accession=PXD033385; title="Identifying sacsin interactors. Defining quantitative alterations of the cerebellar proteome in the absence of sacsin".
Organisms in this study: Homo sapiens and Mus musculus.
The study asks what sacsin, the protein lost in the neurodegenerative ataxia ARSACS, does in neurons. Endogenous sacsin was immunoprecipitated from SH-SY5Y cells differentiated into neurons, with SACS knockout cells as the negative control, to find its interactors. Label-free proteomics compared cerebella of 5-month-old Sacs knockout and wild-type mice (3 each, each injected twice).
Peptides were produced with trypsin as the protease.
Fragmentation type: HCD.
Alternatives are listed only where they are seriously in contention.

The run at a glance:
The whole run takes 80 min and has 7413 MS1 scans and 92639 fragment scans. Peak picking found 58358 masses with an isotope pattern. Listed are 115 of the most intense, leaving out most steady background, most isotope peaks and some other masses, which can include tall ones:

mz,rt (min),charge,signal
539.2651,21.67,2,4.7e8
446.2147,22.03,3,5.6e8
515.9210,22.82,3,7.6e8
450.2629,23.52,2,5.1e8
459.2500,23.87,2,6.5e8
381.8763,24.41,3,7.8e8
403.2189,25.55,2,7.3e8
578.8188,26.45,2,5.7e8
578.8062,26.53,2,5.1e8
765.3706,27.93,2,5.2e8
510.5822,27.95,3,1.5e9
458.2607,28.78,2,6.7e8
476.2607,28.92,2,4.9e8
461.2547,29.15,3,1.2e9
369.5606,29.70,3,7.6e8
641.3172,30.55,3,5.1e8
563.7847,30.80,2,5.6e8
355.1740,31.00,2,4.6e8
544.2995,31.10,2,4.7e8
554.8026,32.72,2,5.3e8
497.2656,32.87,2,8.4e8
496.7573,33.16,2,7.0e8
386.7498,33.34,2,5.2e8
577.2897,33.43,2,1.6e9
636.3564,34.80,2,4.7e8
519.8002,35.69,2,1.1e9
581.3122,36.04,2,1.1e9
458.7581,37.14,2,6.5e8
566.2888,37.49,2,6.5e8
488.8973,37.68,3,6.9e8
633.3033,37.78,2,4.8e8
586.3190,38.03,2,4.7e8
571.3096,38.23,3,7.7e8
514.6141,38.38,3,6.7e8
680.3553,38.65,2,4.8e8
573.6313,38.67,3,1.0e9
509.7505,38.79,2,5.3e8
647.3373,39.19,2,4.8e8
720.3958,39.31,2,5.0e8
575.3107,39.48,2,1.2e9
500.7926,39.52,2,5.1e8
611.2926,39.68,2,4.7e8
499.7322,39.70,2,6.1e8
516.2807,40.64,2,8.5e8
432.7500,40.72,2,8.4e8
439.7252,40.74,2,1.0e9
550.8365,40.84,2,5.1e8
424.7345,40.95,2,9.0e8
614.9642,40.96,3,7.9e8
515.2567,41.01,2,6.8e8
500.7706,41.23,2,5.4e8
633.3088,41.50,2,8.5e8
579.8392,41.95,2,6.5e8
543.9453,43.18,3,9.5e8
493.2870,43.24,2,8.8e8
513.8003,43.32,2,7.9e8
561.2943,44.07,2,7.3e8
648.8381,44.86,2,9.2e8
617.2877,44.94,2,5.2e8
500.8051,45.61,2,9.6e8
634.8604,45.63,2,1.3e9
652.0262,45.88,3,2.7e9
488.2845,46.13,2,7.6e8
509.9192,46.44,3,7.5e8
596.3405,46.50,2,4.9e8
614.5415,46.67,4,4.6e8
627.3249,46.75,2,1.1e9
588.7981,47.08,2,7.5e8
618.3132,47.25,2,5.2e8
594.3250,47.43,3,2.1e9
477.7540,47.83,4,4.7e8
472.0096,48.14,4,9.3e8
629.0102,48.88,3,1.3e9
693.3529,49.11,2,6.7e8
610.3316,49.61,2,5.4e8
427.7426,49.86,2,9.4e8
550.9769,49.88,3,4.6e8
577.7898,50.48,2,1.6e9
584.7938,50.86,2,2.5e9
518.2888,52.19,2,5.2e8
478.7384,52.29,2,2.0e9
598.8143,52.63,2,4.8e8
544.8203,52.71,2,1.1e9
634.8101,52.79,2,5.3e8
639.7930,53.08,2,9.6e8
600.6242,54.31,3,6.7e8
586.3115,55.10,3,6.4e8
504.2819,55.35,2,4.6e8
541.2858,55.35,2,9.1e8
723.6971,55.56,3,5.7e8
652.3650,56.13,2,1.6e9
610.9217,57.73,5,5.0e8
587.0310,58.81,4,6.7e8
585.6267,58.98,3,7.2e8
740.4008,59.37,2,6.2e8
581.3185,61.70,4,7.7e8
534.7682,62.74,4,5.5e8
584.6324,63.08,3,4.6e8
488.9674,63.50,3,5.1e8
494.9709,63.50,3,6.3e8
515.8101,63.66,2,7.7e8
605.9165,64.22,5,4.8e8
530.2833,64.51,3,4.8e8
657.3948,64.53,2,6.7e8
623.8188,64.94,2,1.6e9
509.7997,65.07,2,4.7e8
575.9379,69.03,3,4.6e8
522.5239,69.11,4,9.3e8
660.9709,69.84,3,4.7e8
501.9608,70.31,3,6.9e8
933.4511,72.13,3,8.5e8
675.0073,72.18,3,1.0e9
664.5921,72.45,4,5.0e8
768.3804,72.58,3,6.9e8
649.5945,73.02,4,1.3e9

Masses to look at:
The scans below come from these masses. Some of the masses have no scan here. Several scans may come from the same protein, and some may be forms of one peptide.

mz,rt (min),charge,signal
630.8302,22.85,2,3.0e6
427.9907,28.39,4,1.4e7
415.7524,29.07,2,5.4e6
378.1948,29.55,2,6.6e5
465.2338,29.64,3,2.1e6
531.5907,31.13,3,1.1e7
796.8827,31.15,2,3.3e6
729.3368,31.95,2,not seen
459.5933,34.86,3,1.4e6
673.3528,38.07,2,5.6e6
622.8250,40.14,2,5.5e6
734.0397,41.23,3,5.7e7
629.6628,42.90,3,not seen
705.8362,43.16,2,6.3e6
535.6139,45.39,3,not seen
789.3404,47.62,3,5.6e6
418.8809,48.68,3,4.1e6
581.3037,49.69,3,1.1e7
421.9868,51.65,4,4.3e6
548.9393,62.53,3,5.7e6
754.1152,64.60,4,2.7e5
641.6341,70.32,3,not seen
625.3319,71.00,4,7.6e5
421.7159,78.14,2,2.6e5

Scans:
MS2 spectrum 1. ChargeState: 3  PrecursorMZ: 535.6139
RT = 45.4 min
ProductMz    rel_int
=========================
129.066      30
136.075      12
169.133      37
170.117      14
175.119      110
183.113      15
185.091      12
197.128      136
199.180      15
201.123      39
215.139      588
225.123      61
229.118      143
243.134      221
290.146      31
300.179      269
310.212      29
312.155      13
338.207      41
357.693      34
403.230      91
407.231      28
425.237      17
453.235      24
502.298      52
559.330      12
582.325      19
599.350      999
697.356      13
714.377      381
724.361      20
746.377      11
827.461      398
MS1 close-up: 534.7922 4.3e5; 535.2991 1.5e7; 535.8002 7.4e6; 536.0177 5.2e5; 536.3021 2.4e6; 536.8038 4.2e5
Matches:
1) QFLEVELDQAREK - toss-up
2) LSRAVEETC(cam)REVR - long shot
The evidence is split between these peptides.
Protein: Nuclear mitotic apparatus protein 1 (Numa1, E9Q7G0), if the peptide is right
Peak annotations, taking the likeliest candidate: 746.377 b6

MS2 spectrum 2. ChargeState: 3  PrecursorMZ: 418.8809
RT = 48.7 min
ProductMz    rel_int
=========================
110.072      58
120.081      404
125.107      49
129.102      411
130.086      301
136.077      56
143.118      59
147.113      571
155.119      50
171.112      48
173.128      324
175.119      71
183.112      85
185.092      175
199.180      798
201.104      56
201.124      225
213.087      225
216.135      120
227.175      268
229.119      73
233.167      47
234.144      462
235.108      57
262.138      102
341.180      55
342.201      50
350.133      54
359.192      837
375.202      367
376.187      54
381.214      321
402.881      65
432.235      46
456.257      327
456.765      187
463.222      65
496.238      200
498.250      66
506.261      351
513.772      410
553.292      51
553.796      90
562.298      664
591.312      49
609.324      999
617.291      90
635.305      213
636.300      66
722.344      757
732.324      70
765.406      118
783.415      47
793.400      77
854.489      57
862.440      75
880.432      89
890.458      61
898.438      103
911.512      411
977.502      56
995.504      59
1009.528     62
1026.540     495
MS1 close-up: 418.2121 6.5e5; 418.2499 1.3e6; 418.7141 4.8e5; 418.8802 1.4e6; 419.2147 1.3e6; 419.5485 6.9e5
Matches:
1) MPDGGFRLFSK - near certain
Protein: Calcium-transporting ATPase (Atp2b3, Q0VF55)
Peak annotations: 120.081 immonium F, 129.102 y1-H2O, 130.086 y1-NH3, 147.113 y1, 201.104 a2, 216.135 y2-H2O, 234.144 y2, 375.202 y10³⁺, 381.214 y3, 456.257 y8²⁺, 513.772 y9²⁺, 553.292 y10-H2O²⁺, 562.298 y10²⁺, 854.489 y7, 911.512 y8, 1026.540 y9

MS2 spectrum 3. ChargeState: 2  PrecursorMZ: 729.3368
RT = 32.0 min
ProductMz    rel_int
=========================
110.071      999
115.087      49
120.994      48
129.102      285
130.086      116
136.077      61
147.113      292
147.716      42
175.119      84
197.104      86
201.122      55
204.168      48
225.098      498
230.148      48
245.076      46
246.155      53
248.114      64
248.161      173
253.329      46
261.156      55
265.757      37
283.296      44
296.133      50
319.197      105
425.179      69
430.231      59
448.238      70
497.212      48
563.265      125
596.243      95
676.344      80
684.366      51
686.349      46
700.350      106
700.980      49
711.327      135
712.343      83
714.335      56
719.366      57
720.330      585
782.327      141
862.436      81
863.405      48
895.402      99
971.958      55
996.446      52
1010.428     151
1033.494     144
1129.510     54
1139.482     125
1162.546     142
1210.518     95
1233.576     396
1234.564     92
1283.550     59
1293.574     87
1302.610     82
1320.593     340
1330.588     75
Matches:
1) HSAEGNWIDEATK - near certain
Protein: Dynein axonemal light chain 1 (Dnal1, Q05A62)
Peak annotations: 110.071 immonium H, 129.102 y1-H2O, 130.086 y1-NH3, 147.113 y1, 197.104 a2, 225.098 b2, 230.148 y2-H2O, 245.076 internal-DE, 248.161 y2, 296.133 b3, 319.197 y3, 425.179 b4, 430.231 y4-H2O, 448.238 y4, 497.212 b9-NH3²⁺, 563.265 y5, 596.243 b6, 676.344 y6, 720.330 precursor-H2O²⁺, 782.327 b7, 862.436 y7, 895.402 b8, 1010.428 b9, 1033.494 y9, 1139.482 b10, 1162.546 y10, 1210.518 b11, 1233.576 y11, 1293.574 b12-H2O, 1302.610 y12-H2O, 1320.593 y12

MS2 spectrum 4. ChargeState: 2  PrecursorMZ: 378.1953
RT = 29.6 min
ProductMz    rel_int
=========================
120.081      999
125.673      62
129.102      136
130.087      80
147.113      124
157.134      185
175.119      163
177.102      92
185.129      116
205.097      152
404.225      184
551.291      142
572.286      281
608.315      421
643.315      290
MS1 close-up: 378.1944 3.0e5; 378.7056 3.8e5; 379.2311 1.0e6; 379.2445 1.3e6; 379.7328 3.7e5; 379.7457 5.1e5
Matches:
1) FGFGATR - near certain
Protein: Protein C-mannosyl-transferase DPY19L3 (Dpy19l3, Q71B07)
Peak annotations: 120.081 immonium F, 175.119 y1, 177.102 a2, 205.097 b2, 404.225 y4, 551.291 y5, 608.315 y6

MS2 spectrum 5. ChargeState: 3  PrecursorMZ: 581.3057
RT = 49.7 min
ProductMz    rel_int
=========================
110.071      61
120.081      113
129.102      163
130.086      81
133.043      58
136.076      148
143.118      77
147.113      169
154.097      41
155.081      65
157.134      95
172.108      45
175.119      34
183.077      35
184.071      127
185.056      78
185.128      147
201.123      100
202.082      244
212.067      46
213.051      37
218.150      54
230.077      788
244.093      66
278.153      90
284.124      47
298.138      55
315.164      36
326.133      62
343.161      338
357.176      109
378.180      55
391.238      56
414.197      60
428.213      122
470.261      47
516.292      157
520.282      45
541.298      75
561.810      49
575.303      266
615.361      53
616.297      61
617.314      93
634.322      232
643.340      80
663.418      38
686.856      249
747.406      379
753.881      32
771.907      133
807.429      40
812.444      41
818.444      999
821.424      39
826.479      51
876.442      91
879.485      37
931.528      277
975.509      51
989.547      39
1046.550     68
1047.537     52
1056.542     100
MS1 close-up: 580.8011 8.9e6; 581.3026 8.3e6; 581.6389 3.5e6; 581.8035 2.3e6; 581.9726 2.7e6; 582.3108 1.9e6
Matches:
1) QAGLSYIRFSQIC(cam)AK - near certain
Protein: ATP synthase F(1) complex subunit epsilon, mitochondrial (Atp5f1e, P56382)
Peak annotations: 120.081 immonium F, 129.102 y1-H2O, 130.086 y1-NH3, 133.043 immonium C(cam), 136.076 immonium Y, 147.113 y1, 172.108 a2, 183.077 b2-NH3, 201.123 y2-NH3, 218.150 y2, 378.180 y3, 561.810 y9²⁺, 575.303 precursor-H2O³⁺, 643.340 y10²⁺, 686.856 y11²⁺, 753.881 b13-H2O²⁺, 771.907 y13²⁺, 807.429 y14²⁺
Further peaks fit a co-eluting peptide: NDIAINELMK (2+, m/z 580.80): 230.077 b2, 278.153 y2, 343.161 b3, 391.238 y3, 414.197 b4, 520.282 y4, 634.322 y5, 747.406 y6, 818.444 y7, 931.528 y8, 1046.550 y9

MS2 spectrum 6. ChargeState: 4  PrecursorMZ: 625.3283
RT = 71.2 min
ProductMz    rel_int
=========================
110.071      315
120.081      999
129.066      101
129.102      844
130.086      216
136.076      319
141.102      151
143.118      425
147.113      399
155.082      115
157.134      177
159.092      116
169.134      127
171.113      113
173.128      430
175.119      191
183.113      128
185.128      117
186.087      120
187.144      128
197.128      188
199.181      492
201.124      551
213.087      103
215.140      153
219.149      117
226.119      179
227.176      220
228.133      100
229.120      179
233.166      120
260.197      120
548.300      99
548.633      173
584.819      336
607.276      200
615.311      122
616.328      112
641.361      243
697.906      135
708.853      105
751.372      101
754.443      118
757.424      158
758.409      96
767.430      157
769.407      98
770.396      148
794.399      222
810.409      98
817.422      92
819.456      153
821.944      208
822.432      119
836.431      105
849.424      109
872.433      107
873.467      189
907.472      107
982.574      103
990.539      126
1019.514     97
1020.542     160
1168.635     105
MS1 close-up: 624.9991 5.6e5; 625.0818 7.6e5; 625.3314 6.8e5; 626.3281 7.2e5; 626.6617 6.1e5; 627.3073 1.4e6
Matches:
1) LIAN(deam)DDM(ox)AELLLGESKLEQHLK as its M+1 isotope - likely
2) LIANDDM(ox)AELLLGESKLEQHLK as its M+2 isotope - long shot
A deamidated peptide is hard to tell from a heavier isotope of the unmodified one.
Protein: Tetratricopeptide repeat protein 7B (Ttc7b, E9Q6P5)
Peak annotations, taking the likeliest candidate: 110.071 immonium H, 129.102 y1-H2O, 130.086 y1-NH3, 147.113 y1, 199.181 a2, 227.176 b2, 260.197 y2, 584.819 y10²⁺, 641.361 y11²⁺, 697.906 y12²⁺, 754.443 y13²⁺, 767.430 y6, 982.574 y8, 1168.635 y10

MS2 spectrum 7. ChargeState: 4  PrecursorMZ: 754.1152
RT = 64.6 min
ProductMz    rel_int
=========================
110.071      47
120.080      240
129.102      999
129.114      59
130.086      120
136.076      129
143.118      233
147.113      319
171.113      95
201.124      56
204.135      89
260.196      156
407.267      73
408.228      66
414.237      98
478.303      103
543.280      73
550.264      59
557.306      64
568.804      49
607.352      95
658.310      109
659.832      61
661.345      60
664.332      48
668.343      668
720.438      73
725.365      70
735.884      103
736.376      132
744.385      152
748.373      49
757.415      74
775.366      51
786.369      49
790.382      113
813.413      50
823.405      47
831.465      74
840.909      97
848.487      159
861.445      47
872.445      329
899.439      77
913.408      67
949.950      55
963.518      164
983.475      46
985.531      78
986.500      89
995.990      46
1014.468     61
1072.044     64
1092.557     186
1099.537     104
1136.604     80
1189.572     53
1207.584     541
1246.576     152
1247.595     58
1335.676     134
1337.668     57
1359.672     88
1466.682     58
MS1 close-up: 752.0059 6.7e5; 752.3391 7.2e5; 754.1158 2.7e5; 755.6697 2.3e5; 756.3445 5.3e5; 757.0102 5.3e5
Matches:
1) RSVVDSLDIESMTIEDEYSGPKLEDGK as its M+1 isotope - very likely
Protein: Serine/threonine-protein phosphatase 5 (Ppp5c, Q60676)
Peak annotations: 129.102 y1-H2O, 129.114 a1, 130.086 y1-NH3, 136.076 immonium Y, 147.113 y1, 204.135 y2, 543.280 y5-H2O, 557.306 b5, 658.310 b12-NH3²⁺, 757.415 b7, 790.382 y14²⁺, 840.909 y15²⁺, 872.445 b8, 949.950 y17²⁺, 985.531 b9, 1014.468 y18²⁺, 1466.682 y13

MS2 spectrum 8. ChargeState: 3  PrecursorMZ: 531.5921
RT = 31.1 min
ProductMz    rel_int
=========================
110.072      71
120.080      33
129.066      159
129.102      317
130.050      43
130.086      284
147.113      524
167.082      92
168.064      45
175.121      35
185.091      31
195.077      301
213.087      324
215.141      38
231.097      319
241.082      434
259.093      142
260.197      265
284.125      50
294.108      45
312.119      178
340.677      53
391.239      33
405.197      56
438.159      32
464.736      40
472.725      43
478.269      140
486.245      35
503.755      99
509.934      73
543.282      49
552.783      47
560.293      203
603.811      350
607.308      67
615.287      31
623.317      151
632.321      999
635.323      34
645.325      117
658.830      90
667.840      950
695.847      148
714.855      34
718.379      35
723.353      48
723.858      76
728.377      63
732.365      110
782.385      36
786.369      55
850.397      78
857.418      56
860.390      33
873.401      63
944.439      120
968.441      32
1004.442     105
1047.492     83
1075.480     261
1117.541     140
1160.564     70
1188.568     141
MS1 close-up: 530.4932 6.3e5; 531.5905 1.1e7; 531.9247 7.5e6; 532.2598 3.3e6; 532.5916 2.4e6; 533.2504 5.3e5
Matches:
1) EEAGSLRNEESMLK - near certain
Protein: G protein-regulated inducer of neurite outgrowth 1 (Gprin1, Q3UNH4)
Peak annotations: 129.066 internal-AG, 129.102 y1-H2O, 130.086 y1-NH3, 147.113 y1, 231.097 a2, 241.082 b2-H2O, 259.093 b2, 260.197 y2, 312.119 b3-H2O, 391.239 y3, 478.269 y4, 503.755 y8²⁺, 560.293 y9²⁺, 603.811 y10²⁺, 607.308 y5, 623.317 y11-H2O²⁺, 632.321 y11²⁺, 658.830 y12-H2O²⁺, 667.840 y12²⁺, 723.353 y13-H2O²⁺, 723.858 y13-H2O²⁺ isotope, 732.365 y13²⁺, 850.397 y7, 857.418 b8, 968.441 b9-H2O

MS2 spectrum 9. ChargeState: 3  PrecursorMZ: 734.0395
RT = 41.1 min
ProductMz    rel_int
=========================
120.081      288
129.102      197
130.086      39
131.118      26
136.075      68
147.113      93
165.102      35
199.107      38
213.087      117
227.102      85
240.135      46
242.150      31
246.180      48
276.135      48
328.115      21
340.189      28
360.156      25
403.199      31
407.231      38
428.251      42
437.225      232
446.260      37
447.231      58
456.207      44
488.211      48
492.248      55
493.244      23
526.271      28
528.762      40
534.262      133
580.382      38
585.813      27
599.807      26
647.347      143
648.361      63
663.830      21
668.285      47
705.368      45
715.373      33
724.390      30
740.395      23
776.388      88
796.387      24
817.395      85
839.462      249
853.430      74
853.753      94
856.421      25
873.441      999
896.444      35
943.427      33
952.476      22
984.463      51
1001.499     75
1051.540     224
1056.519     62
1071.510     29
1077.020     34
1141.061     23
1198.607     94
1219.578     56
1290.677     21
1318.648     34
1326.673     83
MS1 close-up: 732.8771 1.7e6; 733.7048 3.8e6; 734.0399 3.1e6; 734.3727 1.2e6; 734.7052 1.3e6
Matches: none found
Some peaks fit a peptide that may have been co-isolated: VGVKPVGSDPDFQPELSGAGSR (3+, m/z 733.70): 447.231 y5, 534.262 y6, 580.382 b6, 647.347 y7, 776.388 y8, 839.462 b9, 873.441 y9, 1001.499 y10, 1051.540 b11, 1198.607 b12, 1326.673 b13

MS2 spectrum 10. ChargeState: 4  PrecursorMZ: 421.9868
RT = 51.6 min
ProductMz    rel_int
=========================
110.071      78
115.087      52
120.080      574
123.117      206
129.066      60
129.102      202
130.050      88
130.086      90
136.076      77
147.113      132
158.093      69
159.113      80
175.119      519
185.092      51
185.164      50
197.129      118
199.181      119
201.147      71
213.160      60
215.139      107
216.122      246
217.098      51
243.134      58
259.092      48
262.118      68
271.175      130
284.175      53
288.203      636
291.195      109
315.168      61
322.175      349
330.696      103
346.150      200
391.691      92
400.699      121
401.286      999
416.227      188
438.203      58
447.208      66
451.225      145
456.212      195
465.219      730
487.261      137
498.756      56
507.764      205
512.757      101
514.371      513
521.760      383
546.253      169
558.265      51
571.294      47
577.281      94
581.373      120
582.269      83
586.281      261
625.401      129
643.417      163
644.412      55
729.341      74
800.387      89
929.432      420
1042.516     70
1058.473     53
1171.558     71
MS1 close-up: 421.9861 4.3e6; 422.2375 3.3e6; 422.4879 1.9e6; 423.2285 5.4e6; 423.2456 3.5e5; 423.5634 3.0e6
Matches:
1) SKRDPSEEIEILLR - near certain
Protein: Ribosomal protein S6 kinase alpha-1 (Rps6ka1, P18653) (or a close relative)
Peak annotations: 158.093 y1-NH3, 175.119 y1, 185.092 internal-PS, 201.147 y3²⁺, 215.139 internal-EI-CO, 243.134 internal-EI, 259.092 internal-EE, 271.175 y2-NH3, 288.203 y2, 391.691 b7-H2O²⁺, 400.699 b7²⁺, 401.286 y3, 456.212 b8-H2O²⁺, 465.219 b8²⁺, 487.261 b4, 512.757 b9-H2O²⁺, 514.371 y4, 521.760 b9²⁺, 577.281 b10-H2O²⁺, 586.281 b10²⁺, 625.401 y5-H2O, 643.417 y5, 800.387 b7, 929.432 b8, 1042.516 b9, 1171.558 b10

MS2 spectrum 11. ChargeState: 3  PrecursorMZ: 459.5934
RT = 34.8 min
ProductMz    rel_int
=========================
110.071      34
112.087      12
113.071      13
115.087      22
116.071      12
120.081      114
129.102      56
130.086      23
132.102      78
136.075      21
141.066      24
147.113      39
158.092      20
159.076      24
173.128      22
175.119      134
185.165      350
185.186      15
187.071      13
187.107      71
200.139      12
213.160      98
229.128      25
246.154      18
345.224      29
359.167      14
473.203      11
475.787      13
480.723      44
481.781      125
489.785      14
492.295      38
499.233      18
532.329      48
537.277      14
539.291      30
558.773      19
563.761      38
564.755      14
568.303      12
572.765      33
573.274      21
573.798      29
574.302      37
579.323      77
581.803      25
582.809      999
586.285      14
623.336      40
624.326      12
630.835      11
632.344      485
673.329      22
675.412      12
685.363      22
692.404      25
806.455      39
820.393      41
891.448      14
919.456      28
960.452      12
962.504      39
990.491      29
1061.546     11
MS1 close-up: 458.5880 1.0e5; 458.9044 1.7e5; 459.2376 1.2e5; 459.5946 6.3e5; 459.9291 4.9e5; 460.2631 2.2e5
Matches:
1) IVSDRNLSFVAR - near certain
Protein: Isoform E of Tuberin (Tsc2, Q61037-6) (or a close relative)
Peak annotations: 112.087 immonium R-NH3, 120.081 immonium F, 158.092 y1-NH3, 175.119 y1, 185.165 a2, 187.107 internal-VS, 213.160 b2, 229.128 y2-NH3, 246.154 y2, 345.224 y3, 359.167 internal-SDR, 481.781 y8²⁺, 492.295 y4, 539.291 y9²⁺, 573.798 y10-H2O²⁺, 574.302 y10-NH3²⁺, 579.323 y5, 582.809 y10²⁺, 623.336 y11-H2O²⁺, 632.344 y11²⁺, 685.363 b6, 692.404 y6, 806.455 y7

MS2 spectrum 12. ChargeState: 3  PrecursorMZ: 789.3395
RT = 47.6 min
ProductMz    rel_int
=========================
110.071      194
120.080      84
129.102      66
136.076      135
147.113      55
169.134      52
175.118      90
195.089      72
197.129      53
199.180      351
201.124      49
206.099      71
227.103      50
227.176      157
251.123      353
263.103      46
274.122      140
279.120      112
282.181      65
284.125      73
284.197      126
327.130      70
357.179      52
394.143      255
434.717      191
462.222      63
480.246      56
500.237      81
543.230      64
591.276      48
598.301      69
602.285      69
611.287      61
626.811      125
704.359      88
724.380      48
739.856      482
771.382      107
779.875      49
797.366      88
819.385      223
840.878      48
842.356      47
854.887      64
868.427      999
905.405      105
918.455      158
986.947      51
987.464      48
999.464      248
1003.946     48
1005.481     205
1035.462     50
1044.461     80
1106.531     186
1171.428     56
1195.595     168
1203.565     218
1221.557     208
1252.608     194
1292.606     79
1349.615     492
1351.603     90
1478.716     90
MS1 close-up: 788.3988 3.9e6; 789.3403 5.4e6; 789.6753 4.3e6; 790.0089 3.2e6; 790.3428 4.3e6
Matches:
1) MFDYTDDPEGPVMPGSHSVER - near certain
Protein: Nuclear cap-binding protein subunit 1 (Ncbp1, Q3UYV9)
Peak annotations: 110.071 immonium H, 120.080 immonium F, 136.076 immonium Y, 169.134 internal-PV-CO, 175.118 y1, 197.129 internal-PV, 227.103 internal-PE, 251.123 a2, 263.103 internal-FD, 279.120 b2, 284.125 internal-PEG, 394.143 b3, 434.717 y8²⁺, 480.246 internal-PEGPV, 500.237 y9²⁺, 598.301 y11²⁺, 611.287 internal-PEGPVM, 626.811 y12²⁺, 739.856 y14²⁺, 771.382 y7, 797.366 y15²⁺, 854.887 y16²⁺, 868.427 y8, 905.405 y17²⁺, 986.947 y18²⁺, 999.464 y9, 1035.462 y19-H2O²⁺, 1044.461 y19²⁺, 1171.428 b10, 1195.595 y11, 1252.608 y12, 1478.716 y14
Further peaks fit a co-eluting peptide: ILGADTSVDLEETGR (2+, m/z 788.40): 227.176 b2, 284.197 b3, 591.276 y5, 704.359 y6, 819.385 y7, 918.455 y8, 1005.481 y9, 1106.531 y10, 1221.557 y11, 1292.606 y12, 1349.615 y13

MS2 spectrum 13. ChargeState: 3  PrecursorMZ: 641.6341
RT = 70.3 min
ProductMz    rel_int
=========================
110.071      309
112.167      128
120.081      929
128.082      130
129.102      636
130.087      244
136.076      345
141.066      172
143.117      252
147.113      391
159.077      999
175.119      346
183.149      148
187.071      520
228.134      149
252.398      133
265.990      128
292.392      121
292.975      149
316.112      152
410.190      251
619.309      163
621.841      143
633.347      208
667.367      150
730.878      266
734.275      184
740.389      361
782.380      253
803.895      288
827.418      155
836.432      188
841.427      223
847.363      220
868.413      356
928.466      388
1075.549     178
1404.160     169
Matches:
1) DAEM(ox)DRIFSTTESYLK as its M+1 isotope - near certain
Protein: Nuclear cap-binding protein subunit 1 (Ncbp1, Q3UYV9)
Peak annotations: 120.081 immonium F, 129.102 y1-H2O, 130.087 y1-NH3, 136.076 immonium Y, 147.113 y1, 159.077 a2, 187.071 b2, 316.112 b3, 734.275 b6, 740.389 y6, 803.895 y13²⁺, 841.427 y7, 847.363 b7, 868.413 y14²⁺, 928.466 y8, 1075.549 y9

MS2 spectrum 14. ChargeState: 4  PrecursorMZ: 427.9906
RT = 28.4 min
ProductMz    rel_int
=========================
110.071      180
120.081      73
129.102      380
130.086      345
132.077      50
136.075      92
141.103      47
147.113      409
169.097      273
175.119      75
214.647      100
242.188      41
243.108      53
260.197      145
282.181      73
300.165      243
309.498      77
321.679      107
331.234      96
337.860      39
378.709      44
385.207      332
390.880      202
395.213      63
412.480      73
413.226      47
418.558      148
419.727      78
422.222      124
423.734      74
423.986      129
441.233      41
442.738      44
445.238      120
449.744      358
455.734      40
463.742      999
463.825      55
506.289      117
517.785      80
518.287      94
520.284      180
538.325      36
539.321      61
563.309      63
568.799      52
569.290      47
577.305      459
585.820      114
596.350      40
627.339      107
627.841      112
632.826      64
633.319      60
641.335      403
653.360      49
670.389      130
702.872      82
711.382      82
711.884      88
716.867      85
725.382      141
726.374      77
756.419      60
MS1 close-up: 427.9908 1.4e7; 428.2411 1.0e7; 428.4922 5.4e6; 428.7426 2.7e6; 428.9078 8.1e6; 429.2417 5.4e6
Matches:
1) RMPTRFHINQPALK - near certain
Protein: Outer mitochondrial transmembrane helix translocase (Atad1, Q9D5T0)
Peak annotations: 110.071 immonium H, 120.081 immonium F, 129.102 y1-H2O, 130.086 y1-NH3, 141.103 internal-PA-CO, 147.113 y1, 169.097 internal-PA, 214.647 y4²⁺, 242.188 y2-H2O, 243.108 internal-NQ, 260.197 y2, 282.181 internal-PAL, 309.498 b7³⁺, 321.679 b5²⁺, 331.234 y3, 395.213 b6²⁺, 423.734 precursor-NH3⁴⁺, 423.986 precursor-NH3⁴⁺ isotope, 441.233 internal-RFH, 463.742 b7²⁺, 518.287 y13³⁺, 520.284 b8²⁺, 539.321 y5-NH3, 577.305 b9²⁺, 632.826 b10-NH3²⁺, 641.335 b10²⁺, 653.360 y6-NH3, 670.389 y6, 716.867 b12-NH3²⁺, 725.382 b12²⁺

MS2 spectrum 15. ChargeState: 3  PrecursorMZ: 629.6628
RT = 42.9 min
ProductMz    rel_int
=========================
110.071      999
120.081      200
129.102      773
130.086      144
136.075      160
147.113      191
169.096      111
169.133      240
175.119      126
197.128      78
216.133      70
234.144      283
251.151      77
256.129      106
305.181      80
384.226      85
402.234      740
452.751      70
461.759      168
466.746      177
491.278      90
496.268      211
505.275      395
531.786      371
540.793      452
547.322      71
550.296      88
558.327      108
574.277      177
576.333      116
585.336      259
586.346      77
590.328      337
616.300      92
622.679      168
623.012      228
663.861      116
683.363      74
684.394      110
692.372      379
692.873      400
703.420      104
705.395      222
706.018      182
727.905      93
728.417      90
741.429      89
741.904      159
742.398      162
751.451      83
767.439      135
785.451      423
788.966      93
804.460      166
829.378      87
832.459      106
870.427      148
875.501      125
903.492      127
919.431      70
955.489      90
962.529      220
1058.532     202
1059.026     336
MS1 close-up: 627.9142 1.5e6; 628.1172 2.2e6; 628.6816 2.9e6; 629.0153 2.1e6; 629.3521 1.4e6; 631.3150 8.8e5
Matches:
1) RASMQPAQIAEGVGITTR as its M+1 isotope - toss-up
2) RASMQPAQ(deam)IAEGVGITTR - long shot
A deamidated peptide is hard to tell from a heavier isotope of the unmodified one.
Protein: Nuclear mitotic apparatus protein 1 (Numa1, E9Q7G0), if the peptide is right
Peak annotations, taking the likeliest candidate: 175.119 y1, 547.322 y5, 574.277 b5, 703.420 y7, 832.459 y8, 870.427 b8, 903.492 y9

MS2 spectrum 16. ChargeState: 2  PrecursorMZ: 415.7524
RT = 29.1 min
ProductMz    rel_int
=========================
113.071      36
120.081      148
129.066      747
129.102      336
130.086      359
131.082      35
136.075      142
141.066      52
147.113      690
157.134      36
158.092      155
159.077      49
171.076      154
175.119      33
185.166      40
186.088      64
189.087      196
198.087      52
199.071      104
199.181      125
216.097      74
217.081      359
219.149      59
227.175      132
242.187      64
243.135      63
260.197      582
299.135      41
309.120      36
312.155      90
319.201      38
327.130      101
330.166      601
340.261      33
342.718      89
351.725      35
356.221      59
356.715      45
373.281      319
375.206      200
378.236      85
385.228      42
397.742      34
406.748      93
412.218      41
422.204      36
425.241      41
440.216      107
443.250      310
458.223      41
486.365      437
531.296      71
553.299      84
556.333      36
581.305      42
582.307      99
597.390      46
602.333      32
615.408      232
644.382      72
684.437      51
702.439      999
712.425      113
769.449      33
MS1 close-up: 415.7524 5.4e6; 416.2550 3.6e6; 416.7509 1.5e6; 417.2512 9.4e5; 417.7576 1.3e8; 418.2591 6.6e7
Matches:
1) GASEILLK - toss-up
2) GASEIILK - toss-up
Leucine and isoleucine cannot be told apart here.
Protein: Calcium-transporting ATPase (Atp2b3, Q0VF55) (or a close relative)
Peak annotations, taking the likeliest candidate: 129.066 b2, 129.102 y1-H2O, 130.086 y1-NH3, 131.082 internal-AS-CO, 141.066 internal-AS-H2O, 147.113 y1, 159.077 internal-AS, 189.087 internal-SE-CO, 198.087 b3-H2O, 199.071 internal-SE-H2O, 199.181 internal-IL-CO, 216.097 b3, 217.081 internal-SE, 227.175 internal-IL, 242.187 y2-H2O, 243.135 internal-EI, 260.197 y2, 312.155 internal-SEI-H2O, 327.130 b4-H2O, 330.166 internal-SEI, 340.261 internal-ILL, 342.718 y6-H2O²⁺, 351.725 y6²⁺, 373.281 y3, 378.236 y7-H2O²⁺, 406.748 precursor-H2O²⁺, 440.216 b5-H2O, 443.250 internal-SEIL, 458.223 b5, 486.365 y4, 553.299 b6-H2O, 597.390 y5-H2O, 615.408 y5, 702.439 y6

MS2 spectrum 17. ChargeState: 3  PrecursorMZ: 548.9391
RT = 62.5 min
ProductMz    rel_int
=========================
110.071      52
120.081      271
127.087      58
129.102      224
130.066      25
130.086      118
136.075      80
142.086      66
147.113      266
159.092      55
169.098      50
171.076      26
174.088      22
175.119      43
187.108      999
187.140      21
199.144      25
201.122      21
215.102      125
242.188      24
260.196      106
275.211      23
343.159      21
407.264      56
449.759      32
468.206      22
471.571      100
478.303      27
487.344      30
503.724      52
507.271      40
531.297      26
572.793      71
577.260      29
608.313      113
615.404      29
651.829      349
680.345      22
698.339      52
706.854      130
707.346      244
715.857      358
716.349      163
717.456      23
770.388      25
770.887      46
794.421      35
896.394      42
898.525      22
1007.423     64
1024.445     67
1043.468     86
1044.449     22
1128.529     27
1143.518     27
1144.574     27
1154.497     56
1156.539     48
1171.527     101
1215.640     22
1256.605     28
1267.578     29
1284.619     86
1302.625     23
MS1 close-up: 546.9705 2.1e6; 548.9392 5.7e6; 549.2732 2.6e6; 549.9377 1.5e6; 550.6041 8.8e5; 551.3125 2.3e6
Matches:
1) DVQSAMDRYTAFLK - near certain
Protein: E3 ubiquitin-protein ligase UBR3 (Ubr3, Q5U430)
Peak annotations: 120.081 immonium F, 129.102 y1-H2O, 130.086 y1-NH3, 136.075 immonium Y, 147.113 y1, 187.108 a2, 215.102 b2, 242.188 y2-H2O, 260.196 y2, 343.159 b3, 407.264 y3, 449.759 y7²⁺, 478.303 y4, 507.271 y8²⁺, 572.793 y9²⁺, 608.313 y10²⁺, 651.829 y11²⁺, 706.854 y12-H2O²⁺, 707.346 y12-NH3²⁺, 715.857 y12²⁺, 898.525 y7, 1144.574 y9

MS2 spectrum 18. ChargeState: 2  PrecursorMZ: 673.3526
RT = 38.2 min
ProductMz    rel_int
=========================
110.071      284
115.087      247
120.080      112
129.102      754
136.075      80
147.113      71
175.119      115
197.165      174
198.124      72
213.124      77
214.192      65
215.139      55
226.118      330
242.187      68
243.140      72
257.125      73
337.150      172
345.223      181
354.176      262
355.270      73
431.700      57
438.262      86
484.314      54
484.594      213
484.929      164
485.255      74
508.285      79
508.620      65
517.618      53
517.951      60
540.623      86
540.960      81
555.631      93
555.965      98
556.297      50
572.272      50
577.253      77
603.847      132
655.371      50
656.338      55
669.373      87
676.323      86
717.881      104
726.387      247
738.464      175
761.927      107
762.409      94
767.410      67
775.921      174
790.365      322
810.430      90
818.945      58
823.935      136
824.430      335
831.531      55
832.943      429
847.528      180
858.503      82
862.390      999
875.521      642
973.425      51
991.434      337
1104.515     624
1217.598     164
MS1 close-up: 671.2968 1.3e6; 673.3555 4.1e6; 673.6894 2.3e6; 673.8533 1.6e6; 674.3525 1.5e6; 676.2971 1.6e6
Matches:
1) KIIEPMACDGLR - near certain
Protein: Calcium-transporting ATPase (Atp2b3, Q0VF55)
Peak annotations: 175.119 y1, 214.192 a2, 242.187 b2, 345.223 y3, 355.270 b3, 431.700 y8²⁺, 484.314 b4, 862.390 y8, 973.425 y9-H2O, 991.434 y9, 1104.515 y10, 1217.598 y11

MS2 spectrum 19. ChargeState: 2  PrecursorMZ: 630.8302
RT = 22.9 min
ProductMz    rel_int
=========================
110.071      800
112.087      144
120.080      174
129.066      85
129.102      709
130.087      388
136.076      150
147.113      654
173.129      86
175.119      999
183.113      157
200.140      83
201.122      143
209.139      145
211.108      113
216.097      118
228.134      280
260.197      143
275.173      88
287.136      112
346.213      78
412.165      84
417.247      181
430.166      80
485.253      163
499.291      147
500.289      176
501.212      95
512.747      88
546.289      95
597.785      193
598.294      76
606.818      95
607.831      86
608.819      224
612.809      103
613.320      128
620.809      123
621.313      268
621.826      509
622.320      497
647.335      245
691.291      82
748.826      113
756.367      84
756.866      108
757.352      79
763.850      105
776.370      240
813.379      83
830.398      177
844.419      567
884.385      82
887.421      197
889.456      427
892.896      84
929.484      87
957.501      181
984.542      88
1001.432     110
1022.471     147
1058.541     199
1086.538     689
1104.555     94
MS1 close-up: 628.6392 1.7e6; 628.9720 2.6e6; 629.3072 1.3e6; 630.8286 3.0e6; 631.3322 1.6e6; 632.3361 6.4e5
Matches:
1) AGSRLETEIER - near certain
Protein: Tetratricopeptide repeat protein 7B (Ttc7b, E9Q6P5)
Peak annotations: 112.087 immonium R-NH3, 129.066 b2, 175.119 y1, 216.097 b3, 287.136 y2-NH3, 417.247 y3, 546.289 y4, 621.826 precursor-H2O²⁺, 622.320 precursor-NH3²⁺, 647.335 y5, 776.370 y6, 844.419 b8, 889.456 y7, 957.501 b9, 1058.541 a10, 1086.538 b10

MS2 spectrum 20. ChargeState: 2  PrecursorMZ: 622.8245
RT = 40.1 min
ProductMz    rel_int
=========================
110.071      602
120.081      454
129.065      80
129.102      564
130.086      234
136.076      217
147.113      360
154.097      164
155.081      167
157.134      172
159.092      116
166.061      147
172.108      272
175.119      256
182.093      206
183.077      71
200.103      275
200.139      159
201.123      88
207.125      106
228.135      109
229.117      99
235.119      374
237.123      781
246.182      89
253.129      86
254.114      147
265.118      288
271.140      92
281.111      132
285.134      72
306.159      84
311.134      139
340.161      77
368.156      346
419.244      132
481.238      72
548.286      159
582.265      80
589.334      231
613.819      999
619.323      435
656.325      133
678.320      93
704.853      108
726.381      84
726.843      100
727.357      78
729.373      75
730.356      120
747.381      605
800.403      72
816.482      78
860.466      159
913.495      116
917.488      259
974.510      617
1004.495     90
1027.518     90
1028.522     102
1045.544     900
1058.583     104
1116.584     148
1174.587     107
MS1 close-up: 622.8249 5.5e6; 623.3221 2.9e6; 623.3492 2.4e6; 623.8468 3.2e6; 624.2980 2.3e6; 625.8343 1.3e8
Matches:
1) QAAGGLQAELMR - near certain
Protein: Nuclear mitotic apparatus protein 1 (Numa1, E9Q7G0)
Peak annotations: 129.065 internal-AG, 172.108 a2, 175.119 y1, 182.093 b2-H2O, 183.077 b2-NH3, 200.103 b2, 228.135 internal-GGL, 253.129 b3-H2O, 254.114 b3-NH3, 271.140 b3, 306.159 y2, 311.134 b4-NH3, 368.156 b5-NH3, 419.244 y3, 481.238 b6-NH3, 548.286 y4, 613.819 precursor-H2O²⁺, 619.323 y5, 729.373 y6-H2O, 730.356 y6-NH3, 747.381 y6, 860.466 y7, 917.488 y8, 974.510 y9, 1028.522 y10-NH3, 1045.544 y10, 1116.584 y11

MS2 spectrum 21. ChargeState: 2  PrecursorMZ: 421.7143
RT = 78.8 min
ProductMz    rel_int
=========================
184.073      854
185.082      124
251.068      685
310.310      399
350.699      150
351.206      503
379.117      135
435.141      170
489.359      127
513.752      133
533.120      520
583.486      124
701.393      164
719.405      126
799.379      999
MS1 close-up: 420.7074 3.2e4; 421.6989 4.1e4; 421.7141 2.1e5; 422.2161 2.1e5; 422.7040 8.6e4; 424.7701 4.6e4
Matches: no peptide assigned

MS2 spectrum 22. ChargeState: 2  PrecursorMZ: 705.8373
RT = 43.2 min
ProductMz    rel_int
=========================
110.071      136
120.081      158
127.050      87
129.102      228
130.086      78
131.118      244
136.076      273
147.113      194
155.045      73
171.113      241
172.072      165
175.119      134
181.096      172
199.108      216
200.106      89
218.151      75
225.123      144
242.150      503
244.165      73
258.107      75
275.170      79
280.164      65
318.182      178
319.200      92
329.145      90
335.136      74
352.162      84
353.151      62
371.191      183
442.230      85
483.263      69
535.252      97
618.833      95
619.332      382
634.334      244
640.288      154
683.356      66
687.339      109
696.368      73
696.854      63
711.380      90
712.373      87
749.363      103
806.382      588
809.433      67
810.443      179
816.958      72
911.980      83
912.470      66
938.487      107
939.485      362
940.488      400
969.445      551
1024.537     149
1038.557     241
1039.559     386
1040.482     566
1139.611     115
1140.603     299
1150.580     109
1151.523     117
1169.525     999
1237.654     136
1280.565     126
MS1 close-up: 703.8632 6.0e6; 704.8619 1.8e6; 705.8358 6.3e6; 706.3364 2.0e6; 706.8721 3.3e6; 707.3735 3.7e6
Matches:
1) IQEAYGDVSGLCR - near certain
Protein: Calcium-transporting ATPase (Atp2b3, Q0VF55)
Peak annotations: 136.076 immonium Y, 171.113 internal-GL, 175.119 y1, 225.123 b2-NH3, 242.150 b2, 258.107 internal-QE, 329.145 internal-QEA, 371.191 b3, 442.230 b4, 634.334 y6, 640.288 y12-H2O²⁺, 749.363 y7, 806.382 y8, 969.445 y9, 1040.482 y10, 1151.523 y11-H2O, 1169.525 y11, 1280.565 y12-NH3

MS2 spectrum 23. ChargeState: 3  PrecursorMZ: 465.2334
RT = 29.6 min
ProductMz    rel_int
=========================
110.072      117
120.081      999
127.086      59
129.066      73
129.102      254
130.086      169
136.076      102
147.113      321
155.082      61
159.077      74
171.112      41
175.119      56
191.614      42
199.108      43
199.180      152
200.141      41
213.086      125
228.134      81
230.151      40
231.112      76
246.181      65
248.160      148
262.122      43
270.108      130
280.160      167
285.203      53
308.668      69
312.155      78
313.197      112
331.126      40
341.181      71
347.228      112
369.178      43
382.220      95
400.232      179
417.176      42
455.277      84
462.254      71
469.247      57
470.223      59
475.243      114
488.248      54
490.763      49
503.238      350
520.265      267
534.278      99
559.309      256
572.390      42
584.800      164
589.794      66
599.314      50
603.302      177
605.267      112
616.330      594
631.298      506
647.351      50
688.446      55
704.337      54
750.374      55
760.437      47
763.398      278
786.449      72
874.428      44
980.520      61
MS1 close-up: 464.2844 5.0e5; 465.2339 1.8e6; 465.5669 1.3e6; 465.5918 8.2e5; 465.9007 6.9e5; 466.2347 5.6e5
Matches:
1) RGVSCQFGPDVTK - near certain
Protein: Serine/threonine-protein phosphatase 5 (Ppp5c, Q60676)
Peak annotations: 120.081 immonium F, 127.086 internal-GP-CO, 129.102 y1-H2O, 130.086 y1-NH3, 147.113 y1, 155.082 internal-GP, 191.614 b4-H2O²⁺, 213.086 internal-PD, 230.151 y2-H2O, 248.160 y2, 270.108 internal-GPD, 280.160 y5²⁺, 285.203 a3, 308.668 y6²⁺, 312.155 internal-PDV, 313.197 b3, 347.228 y3, 369.178 internal-GPDV, 382.220 b4-H2O, 400.232 b4, 417.176 internal-FGPD, 462.254 y4, 475.243 a5, 503.238 b5, 559.309 y5, 603.302 a6, 616.330 y6, 631.298 b6, 763.398 y7, 874.428 y8-NH3

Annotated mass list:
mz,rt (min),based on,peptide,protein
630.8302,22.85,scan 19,AGSRLETEIER,Ttc7b
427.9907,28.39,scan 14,RMPTRFHINQPALK,Atad1
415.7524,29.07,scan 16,GASEILLK (I or L uncertain),Atp2b3 (or a close relative)
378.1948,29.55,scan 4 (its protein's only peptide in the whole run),FGFGATR,Dpy19l3 (rests on one peptide)
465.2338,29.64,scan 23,RGVSCQFGPDVTK,Ppp5c
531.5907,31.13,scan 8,EEAGSLRNEESMLK,Gprin1
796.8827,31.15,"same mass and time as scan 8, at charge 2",EEAGSLRNEESMLK,Gprin1
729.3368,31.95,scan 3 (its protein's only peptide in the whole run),HSAEGNWIDEATK,Dnal1 (rests on one peptide)
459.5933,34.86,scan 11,IVSDRNLSFVAR,Tsc2 (or a close relative)
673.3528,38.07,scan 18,KIIEPMACDGLR,Atp2b3
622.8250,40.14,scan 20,QAAGGLQAELMR,Numa1
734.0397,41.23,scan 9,unknown,-
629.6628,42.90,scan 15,RASMQPAQIAEGVGITTR as its M+1 isotope (uncertain),"Numa1, if the peptide is right"
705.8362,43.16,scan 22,IQEAYGDVSGLCR,Atp2b3
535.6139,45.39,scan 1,QFLEVELDQAREK (uncertain),"Numa1, if the peptide is right"
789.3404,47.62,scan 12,MFDYTDDPEGPVMPGSHSVER,Ncbp1
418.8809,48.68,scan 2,MPDGGFRLFSK,Atp2b3
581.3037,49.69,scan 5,QAGLSYIRFSQIC(cam)AK,Atp5f1e
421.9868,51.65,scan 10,SKRDPSEEIEILLR,Rps6ka1 (or a close relative)
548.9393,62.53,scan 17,DVQSAMDRYTAFLK,Ubr3
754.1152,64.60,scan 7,RSVVDSLDIESMTIEDEYSGPKLEDGK as its M+1 isotope,Ppp5c
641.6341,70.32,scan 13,DAEM(ox)DRIFSTTESYLK as its M+1 isotope,Ncbp1
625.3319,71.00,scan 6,LIAN(deam)DDM(ox)AELLLGESKLEQHLK as its M+1 isotope (uncertain),Ttc7b
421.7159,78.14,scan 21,unknown,-

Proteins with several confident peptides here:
- Scans 2, 16, 18 and 22: 4 peptides of Calcium-transporting ATPase (Atp2b3, Q0VF55). These scans cover residues 49-61, 589-607 and 633-644 of its 1220 residues. 1 of the peptides could also come from a close relative.
- Scans 6 and 19: 2 peptides of Tetratricopeptide repeat protein 7B (Ttc7b, E9Q6P5). These scans cover residues 6-16 and 37-58 of its 843 residues.
- Scans 7 and 23: 2 peptides of Serine/threonine-protein phosphatase 5 (Ppp5c, Q60676). These scans cover residues 159-185 and 400-412 of its 499 residues.
- Scans 12 and 13: 2 peptides of Nuclear cap-binding protein subunit 1 (Ncbp1, Q3UYV9). These scans cover residues 189-204 and 291-311 of its 790 residues.